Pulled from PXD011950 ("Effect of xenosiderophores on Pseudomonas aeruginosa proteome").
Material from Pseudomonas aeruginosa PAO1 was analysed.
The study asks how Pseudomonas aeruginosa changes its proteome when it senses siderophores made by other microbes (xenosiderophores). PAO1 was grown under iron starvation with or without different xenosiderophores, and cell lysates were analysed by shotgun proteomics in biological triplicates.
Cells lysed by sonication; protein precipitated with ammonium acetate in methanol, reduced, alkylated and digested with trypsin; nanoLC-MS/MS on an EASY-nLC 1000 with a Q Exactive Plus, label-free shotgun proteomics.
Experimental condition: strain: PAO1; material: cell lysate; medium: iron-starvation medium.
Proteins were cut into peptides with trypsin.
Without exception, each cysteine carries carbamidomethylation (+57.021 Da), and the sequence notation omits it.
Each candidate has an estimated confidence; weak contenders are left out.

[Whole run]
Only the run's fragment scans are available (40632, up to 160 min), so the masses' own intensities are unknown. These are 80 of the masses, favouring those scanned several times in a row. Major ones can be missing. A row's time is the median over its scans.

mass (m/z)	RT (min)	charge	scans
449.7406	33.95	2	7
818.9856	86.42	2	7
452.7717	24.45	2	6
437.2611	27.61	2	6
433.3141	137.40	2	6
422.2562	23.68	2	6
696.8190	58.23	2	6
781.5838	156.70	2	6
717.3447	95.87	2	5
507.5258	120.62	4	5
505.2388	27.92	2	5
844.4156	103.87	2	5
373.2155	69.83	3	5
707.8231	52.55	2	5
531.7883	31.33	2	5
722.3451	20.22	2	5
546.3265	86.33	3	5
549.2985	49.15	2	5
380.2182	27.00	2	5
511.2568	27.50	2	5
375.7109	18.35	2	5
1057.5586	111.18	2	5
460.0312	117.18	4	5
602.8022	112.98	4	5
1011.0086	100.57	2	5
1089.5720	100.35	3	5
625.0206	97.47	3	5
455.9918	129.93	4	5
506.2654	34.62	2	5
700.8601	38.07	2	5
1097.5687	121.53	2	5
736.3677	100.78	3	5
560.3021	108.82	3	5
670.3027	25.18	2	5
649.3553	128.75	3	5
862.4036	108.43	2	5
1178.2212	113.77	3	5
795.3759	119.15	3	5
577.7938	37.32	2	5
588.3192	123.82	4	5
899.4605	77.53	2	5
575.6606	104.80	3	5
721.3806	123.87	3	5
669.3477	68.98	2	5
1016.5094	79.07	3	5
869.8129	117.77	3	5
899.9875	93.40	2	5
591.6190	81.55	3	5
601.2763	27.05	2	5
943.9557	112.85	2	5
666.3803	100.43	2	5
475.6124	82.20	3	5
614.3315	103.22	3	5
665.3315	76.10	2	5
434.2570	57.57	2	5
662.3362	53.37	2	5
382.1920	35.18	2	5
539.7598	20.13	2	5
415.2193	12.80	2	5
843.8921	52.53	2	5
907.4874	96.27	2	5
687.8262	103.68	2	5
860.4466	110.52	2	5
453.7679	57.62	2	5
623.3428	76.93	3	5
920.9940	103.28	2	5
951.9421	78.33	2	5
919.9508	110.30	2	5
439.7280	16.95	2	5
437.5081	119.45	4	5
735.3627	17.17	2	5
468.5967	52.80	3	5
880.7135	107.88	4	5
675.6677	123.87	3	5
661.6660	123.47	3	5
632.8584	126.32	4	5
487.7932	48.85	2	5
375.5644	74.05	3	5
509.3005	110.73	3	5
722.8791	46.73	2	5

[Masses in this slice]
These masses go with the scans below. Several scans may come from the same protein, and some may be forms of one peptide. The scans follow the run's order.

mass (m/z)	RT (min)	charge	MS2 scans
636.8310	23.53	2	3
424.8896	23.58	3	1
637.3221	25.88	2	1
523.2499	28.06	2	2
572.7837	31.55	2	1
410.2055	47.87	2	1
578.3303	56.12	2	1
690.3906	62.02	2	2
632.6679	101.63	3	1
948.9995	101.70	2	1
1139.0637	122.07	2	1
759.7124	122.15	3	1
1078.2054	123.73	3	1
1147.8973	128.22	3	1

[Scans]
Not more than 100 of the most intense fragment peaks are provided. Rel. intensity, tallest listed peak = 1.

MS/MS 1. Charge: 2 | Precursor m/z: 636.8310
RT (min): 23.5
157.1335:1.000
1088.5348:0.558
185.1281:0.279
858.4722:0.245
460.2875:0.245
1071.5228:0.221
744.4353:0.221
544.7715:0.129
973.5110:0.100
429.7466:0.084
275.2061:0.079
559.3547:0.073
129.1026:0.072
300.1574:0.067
Likeliest peptide: AIDDNGQVGQKK [secure]
From: Alpha-2-macroglobulin homolog (PA4489, Q9HVT2)
What each peak is:
275.2061 → y2
460.2875 → y4
559.3547 → y5
744.4353 → y7
858.4722 → y8
429.7466 → y8^2
973.5110 → y9
1088.5348 → y10
544.7715 → y10^2
185.1281 → b2
300.1574 → b3
129.1026 → y1-H2O
1071.5228 → y10-NH3
157.1335 → a2

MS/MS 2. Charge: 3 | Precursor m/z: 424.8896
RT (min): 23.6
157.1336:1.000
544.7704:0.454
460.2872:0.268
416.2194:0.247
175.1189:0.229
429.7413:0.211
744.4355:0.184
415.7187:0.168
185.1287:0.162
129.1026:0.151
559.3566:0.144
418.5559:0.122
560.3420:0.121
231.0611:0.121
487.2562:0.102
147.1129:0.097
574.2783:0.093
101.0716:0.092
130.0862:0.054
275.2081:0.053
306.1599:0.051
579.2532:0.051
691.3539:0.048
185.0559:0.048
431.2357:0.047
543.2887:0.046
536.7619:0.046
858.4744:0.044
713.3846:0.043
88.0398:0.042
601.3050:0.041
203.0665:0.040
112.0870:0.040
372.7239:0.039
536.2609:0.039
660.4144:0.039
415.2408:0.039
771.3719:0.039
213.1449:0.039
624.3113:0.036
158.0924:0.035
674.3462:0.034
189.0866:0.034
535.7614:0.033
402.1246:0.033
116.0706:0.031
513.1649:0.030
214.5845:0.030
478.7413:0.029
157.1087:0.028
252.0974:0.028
The same neutral mass as scan 1, in a different charge state and at about the same time. The peaks in common include that scan's b2, y2, y4, y5, y7, y8, y8^2 and y10^2.
Likeliest peptide: AIDDNGQVGQKK [secure]
From: Alpha-2-macroglobulin homolog (PA4489, Q9HVT2)
What each peak is:
147.1129 → y1
275.2081 → y2
460.2872 → y4
559.3566 → y5
744.4355 → y7
372.7239 → y7^2
858.4744 → y8
429.7413 → y8^2
487.2562 → y9^2
544.7704 → y10^2
185.1287 → b2
129.1026 → y1-H2O
130.0862 → y1-NH3
478.7413 → y9-NH3^2
535.7614 → y10-H2O^2
536.2609 → y10-NH3^2
157.1336 → a2
203.0665 → int. DD-CO
231.0611 → int. DD
402.1246 → int. DDNG
88.0398 → imm(D)
101.0716 → imm(Q)
536.7619 → y10-NH3^2 iso1

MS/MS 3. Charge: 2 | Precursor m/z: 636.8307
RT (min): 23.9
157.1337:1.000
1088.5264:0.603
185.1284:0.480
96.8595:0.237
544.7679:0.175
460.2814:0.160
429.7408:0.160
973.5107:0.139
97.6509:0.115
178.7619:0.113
The same neutral mass as scan 2, at another charge and at about the same time. The peaks in common include that scan's b2, y4, y8^2 and y10^2.
Likeliest peptide: AIDDNGQVGQKK [probable]
From: Alpha-2-macroglobulin homolog (PA4489, Q9HVT2)
What each peak is:
460.2814 → y4
429.7408 → y8^2
973.5107 → y9
1088.5264 → y10
544.7679 → y10^2
185.1284 → b2
157.1337 → a2

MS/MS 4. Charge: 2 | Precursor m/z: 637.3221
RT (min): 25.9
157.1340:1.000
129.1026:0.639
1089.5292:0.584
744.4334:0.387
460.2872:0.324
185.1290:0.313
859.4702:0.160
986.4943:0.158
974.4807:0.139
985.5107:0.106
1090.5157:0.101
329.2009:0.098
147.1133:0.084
Relative to scan 1, this peptide measures about 0.98 Da heavier. Recurring here: scan 1's b2, y4 and y7. Moved by the same mass: scan 1's y8 to 859.4702, y9 to 974.4807, y10 to 1089.5292.
Likeliest peptide: AIDDN[Deamidated]GQVGQKK [secure]
From: Alpha-2-macroglobulin homolog (PA4489, Q9HVT2)
What each peak is:
147.1133 → y1
460.2872 → y4
744.4334 → y7
859.4702 → y8
974.4807 → y9
1089.5292 → y10
185.1290 → b2
129.1026 → y1-H2O
157.1340 → a2

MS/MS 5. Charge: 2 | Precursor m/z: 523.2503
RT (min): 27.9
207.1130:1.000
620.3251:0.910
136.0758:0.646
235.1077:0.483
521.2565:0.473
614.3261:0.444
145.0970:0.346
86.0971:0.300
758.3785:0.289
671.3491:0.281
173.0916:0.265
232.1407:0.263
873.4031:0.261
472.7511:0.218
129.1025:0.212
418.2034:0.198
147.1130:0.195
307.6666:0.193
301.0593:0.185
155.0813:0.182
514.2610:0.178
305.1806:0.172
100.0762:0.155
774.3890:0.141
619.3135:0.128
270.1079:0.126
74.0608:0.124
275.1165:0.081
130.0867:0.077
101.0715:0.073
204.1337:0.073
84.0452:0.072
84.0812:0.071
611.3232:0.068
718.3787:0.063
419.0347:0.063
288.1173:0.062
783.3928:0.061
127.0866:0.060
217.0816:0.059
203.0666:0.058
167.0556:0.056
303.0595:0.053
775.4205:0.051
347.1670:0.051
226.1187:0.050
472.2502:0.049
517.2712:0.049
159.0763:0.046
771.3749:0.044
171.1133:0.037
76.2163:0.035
Likeliest peptide: ATDSGPVADGR [secure]
From: Alpha-2-macroglobulin homolog (PA4489, Q9HVT2)
What each peak is:
232.1407 → y2
347.1670 → y3
418.2034 → y4
517.2712 → y5
614.3261 → y6
307.6666 → y6^2
671.3491 → y7
758.3785 → y8
873.4031 → y9
173.0916 → b2
288.1173 → b3
155.0813 → b2-H2O
270.1079 → b3-H2O
145.0970 → a2
74.0608 → imm(T)

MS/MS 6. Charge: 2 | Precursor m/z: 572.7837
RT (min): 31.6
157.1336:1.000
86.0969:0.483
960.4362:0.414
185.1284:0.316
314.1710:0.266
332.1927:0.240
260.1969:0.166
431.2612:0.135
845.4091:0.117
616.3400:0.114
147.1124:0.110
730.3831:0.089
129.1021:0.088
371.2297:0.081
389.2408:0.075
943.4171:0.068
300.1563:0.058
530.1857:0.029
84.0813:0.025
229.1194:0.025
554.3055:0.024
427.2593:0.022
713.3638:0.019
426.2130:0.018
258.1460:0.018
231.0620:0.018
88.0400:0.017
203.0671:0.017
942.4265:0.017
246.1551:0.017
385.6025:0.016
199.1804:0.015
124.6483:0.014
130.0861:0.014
Relative to scan 3, the neutral mass is about 128.09 Da lighter. The peaks in common include scan 3's b2. Shifted by that mass: scan 3's y4 to 332.1927 (y3 here), y9 to 845.4091 (y8 here), y10 to 960.4362 (y9 here).
Likeliest peptide: AIDDNGQVGQK [secure]
From: Alpha-2-macroglobulin homolog (PA4489, Q9HVT2)
What each peak is:
147.1124 → y1
332.1927 → y3
431.2612 → y4
616.3400 → y6
730.3831 → y7
845.4091 → y8
960.4362 → y9
185.1284 → b2
300.1563 → b3
129.1021 → y1-H2O
130.0861 → y1-NH3
258.1460 → y2-NH3
942.4265 → y9-H2O
943.4171 → y9-NH3
157.1336 → a2
203.0671 → int. DD-CO
229.1194 → int. ID
231.0620 → int. DD
84.0813 → imm(K-NH3)
86.0969 → imm(L/I)
88.0400 → imm(D)

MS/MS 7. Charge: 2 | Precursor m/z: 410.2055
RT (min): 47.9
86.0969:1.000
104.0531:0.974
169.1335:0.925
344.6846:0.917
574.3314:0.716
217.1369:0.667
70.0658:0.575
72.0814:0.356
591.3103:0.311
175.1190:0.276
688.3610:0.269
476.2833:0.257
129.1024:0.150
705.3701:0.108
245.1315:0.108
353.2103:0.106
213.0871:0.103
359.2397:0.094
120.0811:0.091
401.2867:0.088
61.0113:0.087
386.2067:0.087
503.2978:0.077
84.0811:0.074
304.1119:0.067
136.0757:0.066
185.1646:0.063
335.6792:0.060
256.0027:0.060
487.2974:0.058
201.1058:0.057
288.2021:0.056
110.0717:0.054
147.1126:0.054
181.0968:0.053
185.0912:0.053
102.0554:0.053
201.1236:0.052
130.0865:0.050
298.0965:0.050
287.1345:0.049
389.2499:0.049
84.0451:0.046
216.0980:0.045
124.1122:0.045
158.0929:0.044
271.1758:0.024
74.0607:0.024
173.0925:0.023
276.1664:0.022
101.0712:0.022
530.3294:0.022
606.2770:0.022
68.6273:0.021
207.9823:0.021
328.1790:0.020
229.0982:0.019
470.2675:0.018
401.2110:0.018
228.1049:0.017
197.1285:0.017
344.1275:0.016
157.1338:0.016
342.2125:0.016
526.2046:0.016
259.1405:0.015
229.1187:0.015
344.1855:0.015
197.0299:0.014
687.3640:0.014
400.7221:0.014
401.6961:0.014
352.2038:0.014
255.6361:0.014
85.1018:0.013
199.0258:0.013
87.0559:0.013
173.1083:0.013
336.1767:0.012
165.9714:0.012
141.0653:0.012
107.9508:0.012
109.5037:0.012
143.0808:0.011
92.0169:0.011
Likeliest peptide: MPDSLTR [secure]
From: Alpha-2-macroglobulin homolog (PA4489, Q9HVT2)
What each peak is:
175.1190 → y1
276.1664 → y2
389.2499 → y3
476.2833 → y4
591.3103 → y5
688.3610 → y6
344.6846 → y6^2
229.0982 → b2
344.1275 → b3
158.0929 → y1-NH3
259.1405 → y2-NH3
335.6792 → y6-H2O^2
201.1058 → a2
401.6961 → precursor-NH3^2
185.0912 → int. PD-CO
201.1236 → int. SL
213.0871 → int. PD
70.0658 → imm(P)
74.0607 → imm(T)
86.0969 → imm(L/I)
104.0531 → imm(M)
Probable co-eluting peptide: LMSQALR (2+), giving b2 245.1315, y2 288.2021, y3 359.2397, y4 487.2974, y5 574.3314, y6 705.3701

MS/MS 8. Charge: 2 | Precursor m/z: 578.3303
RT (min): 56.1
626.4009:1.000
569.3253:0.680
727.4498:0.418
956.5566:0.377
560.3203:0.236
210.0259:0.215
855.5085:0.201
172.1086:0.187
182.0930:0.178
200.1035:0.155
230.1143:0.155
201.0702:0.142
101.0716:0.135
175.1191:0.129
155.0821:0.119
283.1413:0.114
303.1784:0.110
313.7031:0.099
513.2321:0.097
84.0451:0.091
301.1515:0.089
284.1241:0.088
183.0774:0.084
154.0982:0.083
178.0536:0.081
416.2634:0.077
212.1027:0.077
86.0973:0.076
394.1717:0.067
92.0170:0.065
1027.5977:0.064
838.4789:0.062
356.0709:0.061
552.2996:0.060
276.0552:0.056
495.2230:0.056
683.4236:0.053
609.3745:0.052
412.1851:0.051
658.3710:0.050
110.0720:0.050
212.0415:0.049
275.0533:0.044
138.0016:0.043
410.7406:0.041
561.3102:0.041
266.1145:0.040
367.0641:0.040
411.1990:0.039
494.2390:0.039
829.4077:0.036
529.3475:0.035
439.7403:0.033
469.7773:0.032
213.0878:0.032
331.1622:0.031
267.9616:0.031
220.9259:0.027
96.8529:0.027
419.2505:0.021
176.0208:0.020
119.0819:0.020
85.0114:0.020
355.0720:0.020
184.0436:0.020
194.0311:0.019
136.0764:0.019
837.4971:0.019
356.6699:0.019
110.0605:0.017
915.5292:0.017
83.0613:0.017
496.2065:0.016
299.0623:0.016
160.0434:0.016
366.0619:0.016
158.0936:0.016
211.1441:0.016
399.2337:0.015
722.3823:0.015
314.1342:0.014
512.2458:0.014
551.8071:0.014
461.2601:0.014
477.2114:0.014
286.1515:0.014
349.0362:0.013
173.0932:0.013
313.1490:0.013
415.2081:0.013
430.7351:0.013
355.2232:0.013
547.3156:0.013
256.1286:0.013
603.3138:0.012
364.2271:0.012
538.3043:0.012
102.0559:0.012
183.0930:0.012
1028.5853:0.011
Likeliest peptide: QATQTPLLQR [secure]
From: Alpha-2-macroglobulin homolog (PA4489, Q9HVT2)
What each peak is:
175.1191 → y1
303.1784 → y2
416.2634 → y3
529.3475 → y4
626.4009 → y5
313.7031 → y5^2
727.4498 → y6
364.2271 → y6^2
855.5085 → y7
956.5566 → y8
1027.5977 → y9
200.1035 → b2
301.1515 → b3
158.0936 → y1-NH3
286.1515 → y2-NH3
399.2337 → y3-NH3
609.3745 → y5-NH3
355.2232 → y6-H2O^2
837.4971 → y7-H2O
838.4789 → y7-NH3
419.2505 → y7-H2O^2
469.7773 → y8-H2O^2
182.0930 → b2-H2O
183.0774 → b2-NH3
283.1413 → b3-H2O
284.1241 → b3-NH3
411.1990 → b4-H2O
412.1851 → b4-NH3
512.2458 → b5-H2O
513.2321 → b5-NH3
722.3823 → b7-H2O
101.0716 → a1
172.1086 → a2
569.3253 → precursor-H2O^2
155.0821 → int. AT-H2O
173.0932 → int. AT
211.1441 → int. PL
212.1027 → int. TQ-H2O
230.1143 → int. TQ
313.1490 → int. TQT-H2O
331.1622 → int. TQT
84.0451 → imm(Q-NH3)
86.0973 → imm(L/I)

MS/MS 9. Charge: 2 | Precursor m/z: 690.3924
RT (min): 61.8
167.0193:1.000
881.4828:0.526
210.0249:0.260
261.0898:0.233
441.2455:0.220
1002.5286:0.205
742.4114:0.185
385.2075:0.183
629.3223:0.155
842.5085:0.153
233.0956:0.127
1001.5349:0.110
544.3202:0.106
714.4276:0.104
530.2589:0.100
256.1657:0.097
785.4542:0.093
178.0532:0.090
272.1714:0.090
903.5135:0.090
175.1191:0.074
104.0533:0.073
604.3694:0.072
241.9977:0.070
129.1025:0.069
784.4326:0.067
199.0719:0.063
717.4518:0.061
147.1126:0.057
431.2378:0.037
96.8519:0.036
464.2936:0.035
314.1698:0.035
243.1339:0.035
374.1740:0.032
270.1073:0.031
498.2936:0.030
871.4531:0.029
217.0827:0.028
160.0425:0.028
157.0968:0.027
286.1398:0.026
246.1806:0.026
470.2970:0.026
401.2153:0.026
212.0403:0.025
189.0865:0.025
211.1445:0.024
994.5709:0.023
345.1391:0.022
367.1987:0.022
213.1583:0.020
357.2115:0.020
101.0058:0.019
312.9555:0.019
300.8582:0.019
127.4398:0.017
Likeliest peptide: AAIELPPAEKPSR selected as M+1 [favoured]
From: Alpha-2-macroglobulin homolog (PA4489, Q9HVT2), if the peptide is right
What each peak is:
175.1191 → y1
784.4326 → y7
881.4828 → y8
441.2455 → y8^2
994.5709 → y9
256.1657 → b3
385.2075 → b4
498.2936 → b5
367.1987 → b4-H2O
357.2115 → a4
470.2970 → a5
314.1698 → int. AIE

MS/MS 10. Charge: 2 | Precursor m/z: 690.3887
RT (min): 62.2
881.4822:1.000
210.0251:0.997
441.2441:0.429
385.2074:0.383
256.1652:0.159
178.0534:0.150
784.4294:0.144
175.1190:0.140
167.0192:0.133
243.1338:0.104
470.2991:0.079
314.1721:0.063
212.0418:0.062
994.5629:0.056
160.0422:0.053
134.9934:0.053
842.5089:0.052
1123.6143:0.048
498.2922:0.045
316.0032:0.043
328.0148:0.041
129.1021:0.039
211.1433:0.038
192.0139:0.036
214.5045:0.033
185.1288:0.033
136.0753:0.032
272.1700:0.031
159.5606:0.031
Likeliest peptide: AAIELPPAEKPSR selected as M+1 [probable]
From: Alpha-2-macroglobulin homolog (PA4489, Q9HVT2)
What each peak is:
175.1190 → y1
784.4294 → y7
881.4822 → y8
441.2441 → y8^2
994.5629 → y9
1123.6143 → y10
256.1652 → b3
385.2074 → b4
498.2922 → b5
470.2991 → a5
185.1288 → int. AI
211.1433 → int. LP
243.1338 → int. IE
314.1721 → int. AIE

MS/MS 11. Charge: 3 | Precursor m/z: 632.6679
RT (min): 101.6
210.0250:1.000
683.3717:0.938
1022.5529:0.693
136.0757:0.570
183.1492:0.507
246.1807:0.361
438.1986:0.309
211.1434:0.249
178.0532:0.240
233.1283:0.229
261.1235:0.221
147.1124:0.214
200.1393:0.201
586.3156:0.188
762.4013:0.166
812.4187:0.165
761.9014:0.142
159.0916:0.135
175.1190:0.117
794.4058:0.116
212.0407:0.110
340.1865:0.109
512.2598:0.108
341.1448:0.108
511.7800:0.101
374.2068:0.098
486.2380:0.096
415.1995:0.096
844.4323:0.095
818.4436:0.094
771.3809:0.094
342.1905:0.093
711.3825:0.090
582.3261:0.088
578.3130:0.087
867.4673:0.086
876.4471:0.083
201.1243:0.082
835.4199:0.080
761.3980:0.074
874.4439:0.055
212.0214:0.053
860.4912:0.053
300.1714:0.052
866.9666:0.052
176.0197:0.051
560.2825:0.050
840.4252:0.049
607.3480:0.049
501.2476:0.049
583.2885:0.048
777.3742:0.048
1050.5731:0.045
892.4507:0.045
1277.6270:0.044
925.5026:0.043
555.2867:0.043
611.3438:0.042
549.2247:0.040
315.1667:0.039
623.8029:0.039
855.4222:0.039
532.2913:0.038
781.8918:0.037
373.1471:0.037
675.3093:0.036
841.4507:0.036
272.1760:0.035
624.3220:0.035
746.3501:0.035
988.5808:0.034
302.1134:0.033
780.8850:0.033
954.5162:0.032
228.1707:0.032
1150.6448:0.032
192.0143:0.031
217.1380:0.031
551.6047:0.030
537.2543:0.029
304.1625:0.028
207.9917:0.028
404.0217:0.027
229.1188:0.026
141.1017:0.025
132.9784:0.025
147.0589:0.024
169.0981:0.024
Likeliest peptide: YPLWDAKPIEPPQDVK [secure]
From: Alpha-2-macroglobulin homolog (PA4489, Q9HVT2)
What each peak is:
147.1124 → y1
246.1807 → y2
586.3156 → y5
683.3717 → y6
342.1905 → y6^2
812.4187 → y7
925.5026 → y8
1022.5529 → y9
511.7800 → y9^2
1150.6448 → y10
611.3438 → y11^2
761.9014 → y13^2
818.4436 → y14^2
866.9666 → y15^2
578.3130 → y15^3
261.1235 → b2
374.2068 → b3
560.2825 → b4
675.3093 → b5
746.3501 → b6
874.4439 → b7
228.1707 → y2-H2O
794.4058 → y7-H2O
233.1283 → a2
532.2913 → a4
183.1492 → int. PL-CO
200.1393 → int. AK
211.1434 → int. PL
272.1760 → int. LW-CO
300.1714 → int. LW
302.1134 → int. WD
315.1667 → int. DAK
340.1865 → int. PIE
341.1448 → int. PQD
373.1471 → int. WDA
415.1995 → int. LWD
438.1986 → int. PPQD
486.2380 → int. LWDA
501.2476 → int. WDAK
583.2885 → int. PLWDA
711.3825 → int. PLWDAK
136.0757 → imm(Y)
159.0916 → imm(W)
762.4013 → y13^2 iso1
867.4673 → y15^2 iso1

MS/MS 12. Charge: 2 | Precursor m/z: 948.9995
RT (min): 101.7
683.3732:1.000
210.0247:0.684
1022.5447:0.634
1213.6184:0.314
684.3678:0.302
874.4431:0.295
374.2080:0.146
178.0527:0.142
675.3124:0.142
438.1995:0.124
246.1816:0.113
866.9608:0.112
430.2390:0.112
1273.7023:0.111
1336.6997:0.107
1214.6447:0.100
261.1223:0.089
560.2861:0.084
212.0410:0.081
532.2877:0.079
Likeliest peptide: YPLWDAKPIEPPQDVK selected as M+1 [secure]
From: Alpha-2-macroglobulin homolog (PA4489, Q9HVT2)
What each peak is:
246.1816 → y2
683.3732 → y6
1022.5447 → y9
1336.6997 → y12
866.9608 → y15^2
261.1223 → b2
374.2080 → b3
560.2861 → b4
675.3124 → b5
874.4431 → b7
1213.6184 → b10
532.2877 → a4
438.1995 → int. PPQD

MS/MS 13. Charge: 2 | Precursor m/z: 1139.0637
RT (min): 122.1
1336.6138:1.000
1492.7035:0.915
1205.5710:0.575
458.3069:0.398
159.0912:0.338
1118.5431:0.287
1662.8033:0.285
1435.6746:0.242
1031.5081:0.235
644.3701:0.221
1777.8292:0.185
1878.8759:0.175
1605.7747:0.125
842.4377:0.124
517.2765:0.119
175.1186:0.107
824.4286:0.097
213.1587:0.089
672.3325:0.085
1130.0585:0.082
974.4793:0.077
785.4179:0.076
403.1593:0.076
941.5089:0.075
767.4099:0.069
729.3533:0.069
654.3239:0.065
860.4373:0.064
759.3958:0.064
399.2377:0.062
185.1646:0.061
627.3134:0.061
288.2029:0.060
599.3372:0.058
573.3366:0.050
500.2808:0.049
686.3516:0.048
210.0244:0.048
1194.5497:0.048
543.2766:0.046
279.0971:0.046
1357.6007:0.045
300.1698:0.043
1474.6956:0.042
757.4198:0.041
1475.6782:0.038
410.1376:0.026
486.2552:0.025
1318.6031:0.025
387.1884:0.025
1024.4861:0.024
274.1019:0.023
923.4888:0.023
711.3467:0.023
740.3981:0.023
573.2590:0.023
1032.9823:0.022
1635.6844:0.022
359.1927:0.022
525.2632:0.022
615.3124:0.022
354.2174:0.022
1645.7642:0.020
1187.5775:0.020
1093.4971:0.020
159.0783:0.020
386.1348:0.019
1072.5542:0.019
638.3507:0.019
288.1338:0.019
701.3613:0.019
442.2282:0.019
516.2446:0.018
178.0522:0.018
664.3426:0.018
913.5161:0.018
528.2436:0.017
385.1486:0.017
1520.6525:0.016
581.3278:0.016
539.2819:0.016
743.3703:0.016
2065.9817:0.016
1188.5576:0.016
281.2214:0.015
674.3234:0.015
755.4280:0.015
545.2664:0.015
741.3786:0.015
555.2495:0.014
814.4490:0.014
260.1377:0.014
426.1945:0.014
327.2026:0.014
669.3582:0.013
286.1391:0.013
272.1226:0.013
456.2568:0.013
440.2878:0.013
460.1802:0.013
Likeliest peptide: VLWTDGLGVMSSGNTDADGLLR [secure]
From: Alpha-2-macroglobulin homolog (PA4489, Q9HVT2)
What each peak is:
175.1186 → y1
288.2029 → y2
458.3069 → y4
573.3366 → y5
644.3701 → y6
759.3958 → y7
860.4373 → y8
974.4793 → y9
1031.5081 → y10
1118.5431 → y11
1205.5710 → y12
1336.6138 → y13
1435.6746 → y14
1492.7035 → y15
1605.7747 → y16
1662.8033 → y17
1777.8292 → y18
1878.8759 → y19
1032.9823 → y20^2
213.1587 → b2
399.2377 → b3
500.2808 → b4
615.3124 → b5
672.3325 → b6
785.4179 → b7
842.4377 → b8
941.5089 → b9
1072.5542 → b10
741.3786 → y7-H2O
1188.5576 → y12-NH3
1318.6031 → y13-H2O
1474.6956 → y15-H2O
1475.6782 → y15-NH3
1645.7642 → y17-NH3
654.3239 → b6-H2O
767.4099 → b7-H2O
824.4286 → b8-H2O
923.4888 → b9-H2O
185.1646 → a2
757.4198 → a7
913.5161 → a9
1130.0585 → precursor-H2O^2
260.1377 → int. WT-CO
274.1019 → int. TDG
286.1391 → int. DGL
288.1338 → int. WT
300.1698 → int. LW
327.2026 → int. GLGV
385.1486 → int. WTD-H2O
387.1884 → int. TDGL
403.1593 → int. WTD
460.1802 → int. WTDG
516.2446 → int. LWTD
159.0912 → imm(W)

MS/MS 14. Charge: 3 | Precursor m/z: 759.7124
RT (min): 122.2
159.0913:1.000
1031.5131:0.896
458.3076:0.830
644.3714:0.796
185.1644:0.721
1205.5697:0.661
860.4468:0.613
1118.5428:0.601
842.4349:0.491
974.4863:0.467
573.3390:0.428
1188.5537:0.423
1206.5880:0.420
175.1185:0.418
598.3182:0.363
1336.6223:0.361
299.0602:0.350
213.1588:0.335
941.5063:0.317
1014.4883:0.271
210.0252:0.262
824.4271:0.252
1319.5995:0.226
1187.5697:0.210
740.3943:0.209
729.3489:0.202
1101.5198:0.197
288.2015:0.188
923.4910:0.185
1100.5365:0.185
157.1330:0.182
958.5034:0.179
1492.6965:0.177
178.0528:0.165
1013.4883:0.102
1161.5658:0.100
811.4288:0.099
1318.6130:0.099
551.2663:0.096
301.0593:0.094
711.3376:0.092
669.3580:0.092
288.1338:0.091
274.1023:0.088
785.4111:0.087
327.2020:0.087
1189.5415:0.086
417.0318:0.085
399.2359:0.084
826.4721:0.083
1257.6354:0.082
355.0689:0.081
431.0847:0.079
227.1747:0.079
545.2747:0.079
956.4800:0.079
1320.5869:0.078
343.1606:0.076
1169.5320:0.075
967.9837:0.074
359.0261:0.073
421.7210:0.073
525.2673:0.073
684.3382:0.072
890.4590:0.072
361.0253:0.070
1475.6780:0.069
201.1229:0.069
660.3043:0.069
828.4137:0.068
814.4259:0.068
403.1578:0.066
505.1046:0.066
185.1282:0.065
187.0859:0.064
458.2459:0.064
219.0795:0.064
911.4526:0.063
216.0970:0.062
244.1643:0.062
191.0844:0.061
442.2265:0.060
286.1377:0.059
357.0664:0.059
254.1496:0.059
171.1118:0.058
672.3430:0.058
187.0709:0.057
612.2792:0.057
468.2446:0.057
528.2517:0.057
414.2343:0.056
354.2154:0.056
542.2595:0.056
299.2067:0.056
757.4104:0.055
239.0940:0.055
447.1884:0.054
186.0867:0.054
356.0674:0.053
Same neutral mass as scan 13, in a different charge state and at about the same time. The peaks in common include that scan's y6, y8, y9, y10, y11, y12, y13 and y15.
Likeliest peptide: VLWTDGLGVMSSGNTDADGLLR [secure]
From: Alpha-2-macroglobulin homolog (PA4489, Q9HVT2)
What each peak is:
175.1185 → y1
288.2015 → y2
458.3076 → y4
573.3390 → y5
644.3714 → y6
860.4468 → y8
974.4863 → y9
1031.5131 → y10
1118.5428 → y11
1205.5697 → y12
1336.6223 → y13
1492.6965 → y15
213.1588 → b2
399.2359 → b3
672.3430 → b6
785.4111 → b7
842.4349 → b8
941.5063 → b9
421.7210 → y8-H2O^2
956.4800 → y9-H2O
1013.4883 → y10-H2O
1014.4883 → y10-NH3
1100.5365 → y11-H2O
1101.5198 → y11-NH3
551.2663 → y11-NH3^2
1187.5697 → y12-H2O
1188.5537 → y12-NH3
1318.6130 → y13-H2O
1319.5995 → y13-NH3
660.3043 → y13-NH3^2
1475.6780 → y15-NH3
824.4271 → b8-H2O
923.4910 → b9-H2O
185.1644 → a2
171.1118 → int. GL
187.0709 → int. DA
191.0844 → int. MS-CO
216.0970 → int. NT
219.0795 → int. MS
227.1747 → int. LL
274.1023 → int. TDG
286.1377 → int. DGL
288.1338 → int. WT
327.2020 → int. GLGV
343.1606 → int. DGLG
403.1578 → int. WTD
159.0913 → imm(W)

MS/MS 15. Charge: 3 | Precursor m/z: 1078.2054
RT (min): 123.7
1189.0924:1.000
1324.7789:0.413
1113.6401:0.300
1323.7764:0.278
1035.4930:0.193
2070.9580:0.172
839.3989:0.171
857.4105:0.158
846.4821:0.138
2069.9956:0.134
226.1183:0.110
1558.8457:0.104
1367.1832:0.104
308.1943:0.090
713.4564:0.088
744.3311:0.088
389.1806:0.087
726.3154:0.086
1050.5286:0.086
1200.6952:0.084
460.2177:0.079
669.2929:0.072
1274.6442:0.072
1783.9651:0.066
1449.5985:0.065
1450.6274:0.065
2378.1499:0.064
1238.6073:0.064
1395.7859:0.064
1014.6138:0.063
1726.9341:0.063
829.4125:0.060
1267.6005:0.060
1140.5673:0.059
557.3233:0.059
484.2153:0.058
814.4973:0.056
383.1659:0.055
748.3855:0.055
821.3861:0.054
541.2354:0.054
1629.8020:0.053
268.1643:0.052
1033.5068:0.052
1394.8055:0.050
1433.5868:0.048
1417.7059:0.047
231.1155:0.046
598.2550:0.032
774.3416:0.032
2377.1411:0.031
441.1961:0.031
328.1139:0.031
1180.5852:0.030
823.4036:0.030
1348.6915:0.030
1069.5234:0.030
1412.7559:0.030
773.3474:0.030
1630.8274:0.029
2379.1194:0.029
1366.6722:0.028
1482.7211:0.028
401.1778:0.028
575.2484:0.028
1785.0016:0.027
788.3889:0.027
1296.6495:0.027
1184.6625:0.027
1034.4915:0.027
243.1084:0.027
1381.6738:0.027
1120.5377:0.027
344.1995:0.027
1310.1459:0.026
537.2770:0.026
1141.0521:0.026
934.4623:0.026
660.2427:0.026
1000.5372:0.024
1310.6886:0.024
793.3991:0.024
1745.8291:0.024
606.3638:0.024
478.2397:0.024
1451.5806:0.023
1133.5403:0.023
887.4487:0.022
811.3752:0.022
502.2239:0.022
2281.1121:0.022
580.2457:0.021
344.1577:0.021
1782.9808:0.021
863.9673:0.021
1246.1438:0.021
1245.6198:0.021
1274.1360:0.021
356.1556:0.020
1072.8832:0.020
Likeliest peptide: MGNAMTAPTPYDAQPQYAPIPGLPLVSQFR selected as M+1 [uncertain]
From: Alpha-2-macroglobulin homolog (PA4489, Q9HVT2), if the peptide is right
What each peak is:
537.2770 → y4
846.4821 → y7
1113.6401 → y10
557.3233 → y10^2
1323.7764 → y12
1394.8055 → y13
1782.9808 → y16
1449.5985 → b14
660.2427 → b7-NH3
1324.7789 → y12 iso1

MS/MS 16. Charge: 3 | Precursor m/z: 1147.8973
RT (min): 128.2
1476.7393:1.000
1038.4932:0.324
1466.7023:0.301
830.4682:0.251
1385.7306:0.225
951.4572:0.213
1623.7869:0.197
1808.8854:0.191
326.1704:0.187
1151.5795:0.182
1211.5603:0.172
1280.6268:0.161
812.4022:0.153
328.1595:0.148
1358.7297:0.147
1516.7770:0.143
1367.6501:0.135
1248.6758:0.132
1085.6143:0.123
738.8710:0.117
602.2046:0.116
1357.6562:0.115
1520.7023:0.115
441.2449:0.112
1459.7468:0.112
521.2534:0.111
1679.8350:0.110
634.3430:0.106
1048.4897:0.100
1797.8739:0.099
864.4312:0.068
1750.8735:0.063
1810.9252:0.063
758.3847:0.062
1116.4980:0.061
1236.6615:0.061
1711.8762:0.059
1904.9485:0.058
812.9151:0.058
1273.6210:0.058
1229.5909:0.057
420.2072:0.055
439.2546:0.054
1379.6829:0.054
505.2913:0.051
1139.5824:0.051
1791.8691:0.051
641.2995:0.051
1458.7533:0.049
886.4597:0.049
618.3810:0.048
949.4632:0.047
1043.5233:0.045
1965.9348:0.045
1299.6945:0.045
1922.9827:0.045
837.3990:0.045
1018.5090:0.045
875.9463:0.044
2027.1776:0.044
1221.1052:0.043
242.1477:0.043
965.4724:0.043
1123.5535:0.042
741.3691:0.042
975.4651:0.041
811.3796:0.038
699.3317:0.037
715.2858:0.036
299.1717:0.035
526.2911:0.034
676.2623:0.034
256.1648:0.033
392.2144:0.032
Likeliest peptide: AQQLSMVDNELQYLGQFPVELSSTELTTDGK [secure]
From: Alpha-2-macroglobulin homolog (PA4489, Q9HVT2)
What each peak is:
420.2072 → y4
521.2534 → y5
634.3430 → y6
864.4312 → y8
951.4572 → y9
1038.4932 → y10
1151.5795 → y11
1280.6268 → y12
1379.6829 → y13
1476.7393 → y14
738.8710 → y14^2
1623.7869 → y15
812.4022 → y15^2
1808.8854 → y17
328.1595 → b3
441.2449 → b4
758.3847 → b7
1116.4980 → b10
1229.5909 → b11
1357.6562 → b12
1520.7023 → b13
1965.9348 → b17
1458.7533 → y14-H2O
1791.8691 → y17-NH3
1904.9485 → y18-NH3
641.2995 → b6-H2O
741.3691 → b7-NH3
1211.5603 → b11-H2O
242.1477 → int. QL
299.1717 → int. LGQ
326.1704 → int. PVE
439.2546 → int. PVEL
Probable co-eluting peptide: VGELFAYMHYGVVPDILSSAK (2+), giving y4 392.2144, y6 618.3810, b9 1048.4897, y11 1085.6143, y12 1248.6758, b12 1367.6501, y13 1385.7306, b13 1466.7023, y14 1516.7770, y15 1679.8350, y16 1750.8735

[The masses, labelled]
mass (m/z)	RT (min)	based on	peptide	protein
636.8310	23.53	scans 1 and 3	AIDDNGQVGQKK	PA4489
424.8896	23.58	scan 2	AIDDNGQVGQKK	PA4489
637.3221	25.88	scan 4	AIDDN[Deamidated]GQVGQKK	PA4489
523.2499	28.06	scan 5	ATDSGPVADGR	PA4489
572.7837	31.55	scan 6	AIDDNGQVGQK	PA4489
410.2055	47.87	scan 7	MPDSLTR	PA4489
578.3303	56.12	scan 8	QATQTPLLQR	PA4489
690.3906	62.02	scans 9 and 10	AAIELPPAEKPSR selected as M+1	PA4489
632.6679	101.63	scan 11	YPLWDAKPIEPPQDVK	PA4489
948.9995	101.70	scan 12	YPLWDAKPIEPPQDVK selected as M+1	PA4489
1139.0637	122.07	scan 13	VLWTDGLGVMSSGNTDADGLLR	PA4489
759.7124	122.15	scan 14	VLWTDGLGVMSSGNTDADGLLR	PA4489
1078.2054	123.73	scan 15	MGNAMTAPTPYDAQPQYAPIPGLPLVSQFR selected as M+1 (uncertain)	PA4489, if the peptide is right
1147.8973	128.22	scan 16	AQQLSMVDNELQYLGQFPVELSSTELTTDGK	PA4489

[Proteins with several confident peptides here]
- Scans 1, 2, 3, 4, 5, 6, 7, 8, 10, 11, 12, 13, 14 and 16: 9 peptides of Alpha-2-macroglobulin homolog (PA4489, Q9HVT2). These scans cover residues 183-198, 275-296, 478-508, 511-523, 594-604, 878-884, 891-902 and 1153-1162 of its 1516 residues. Scans 9 and 15 may belong here too.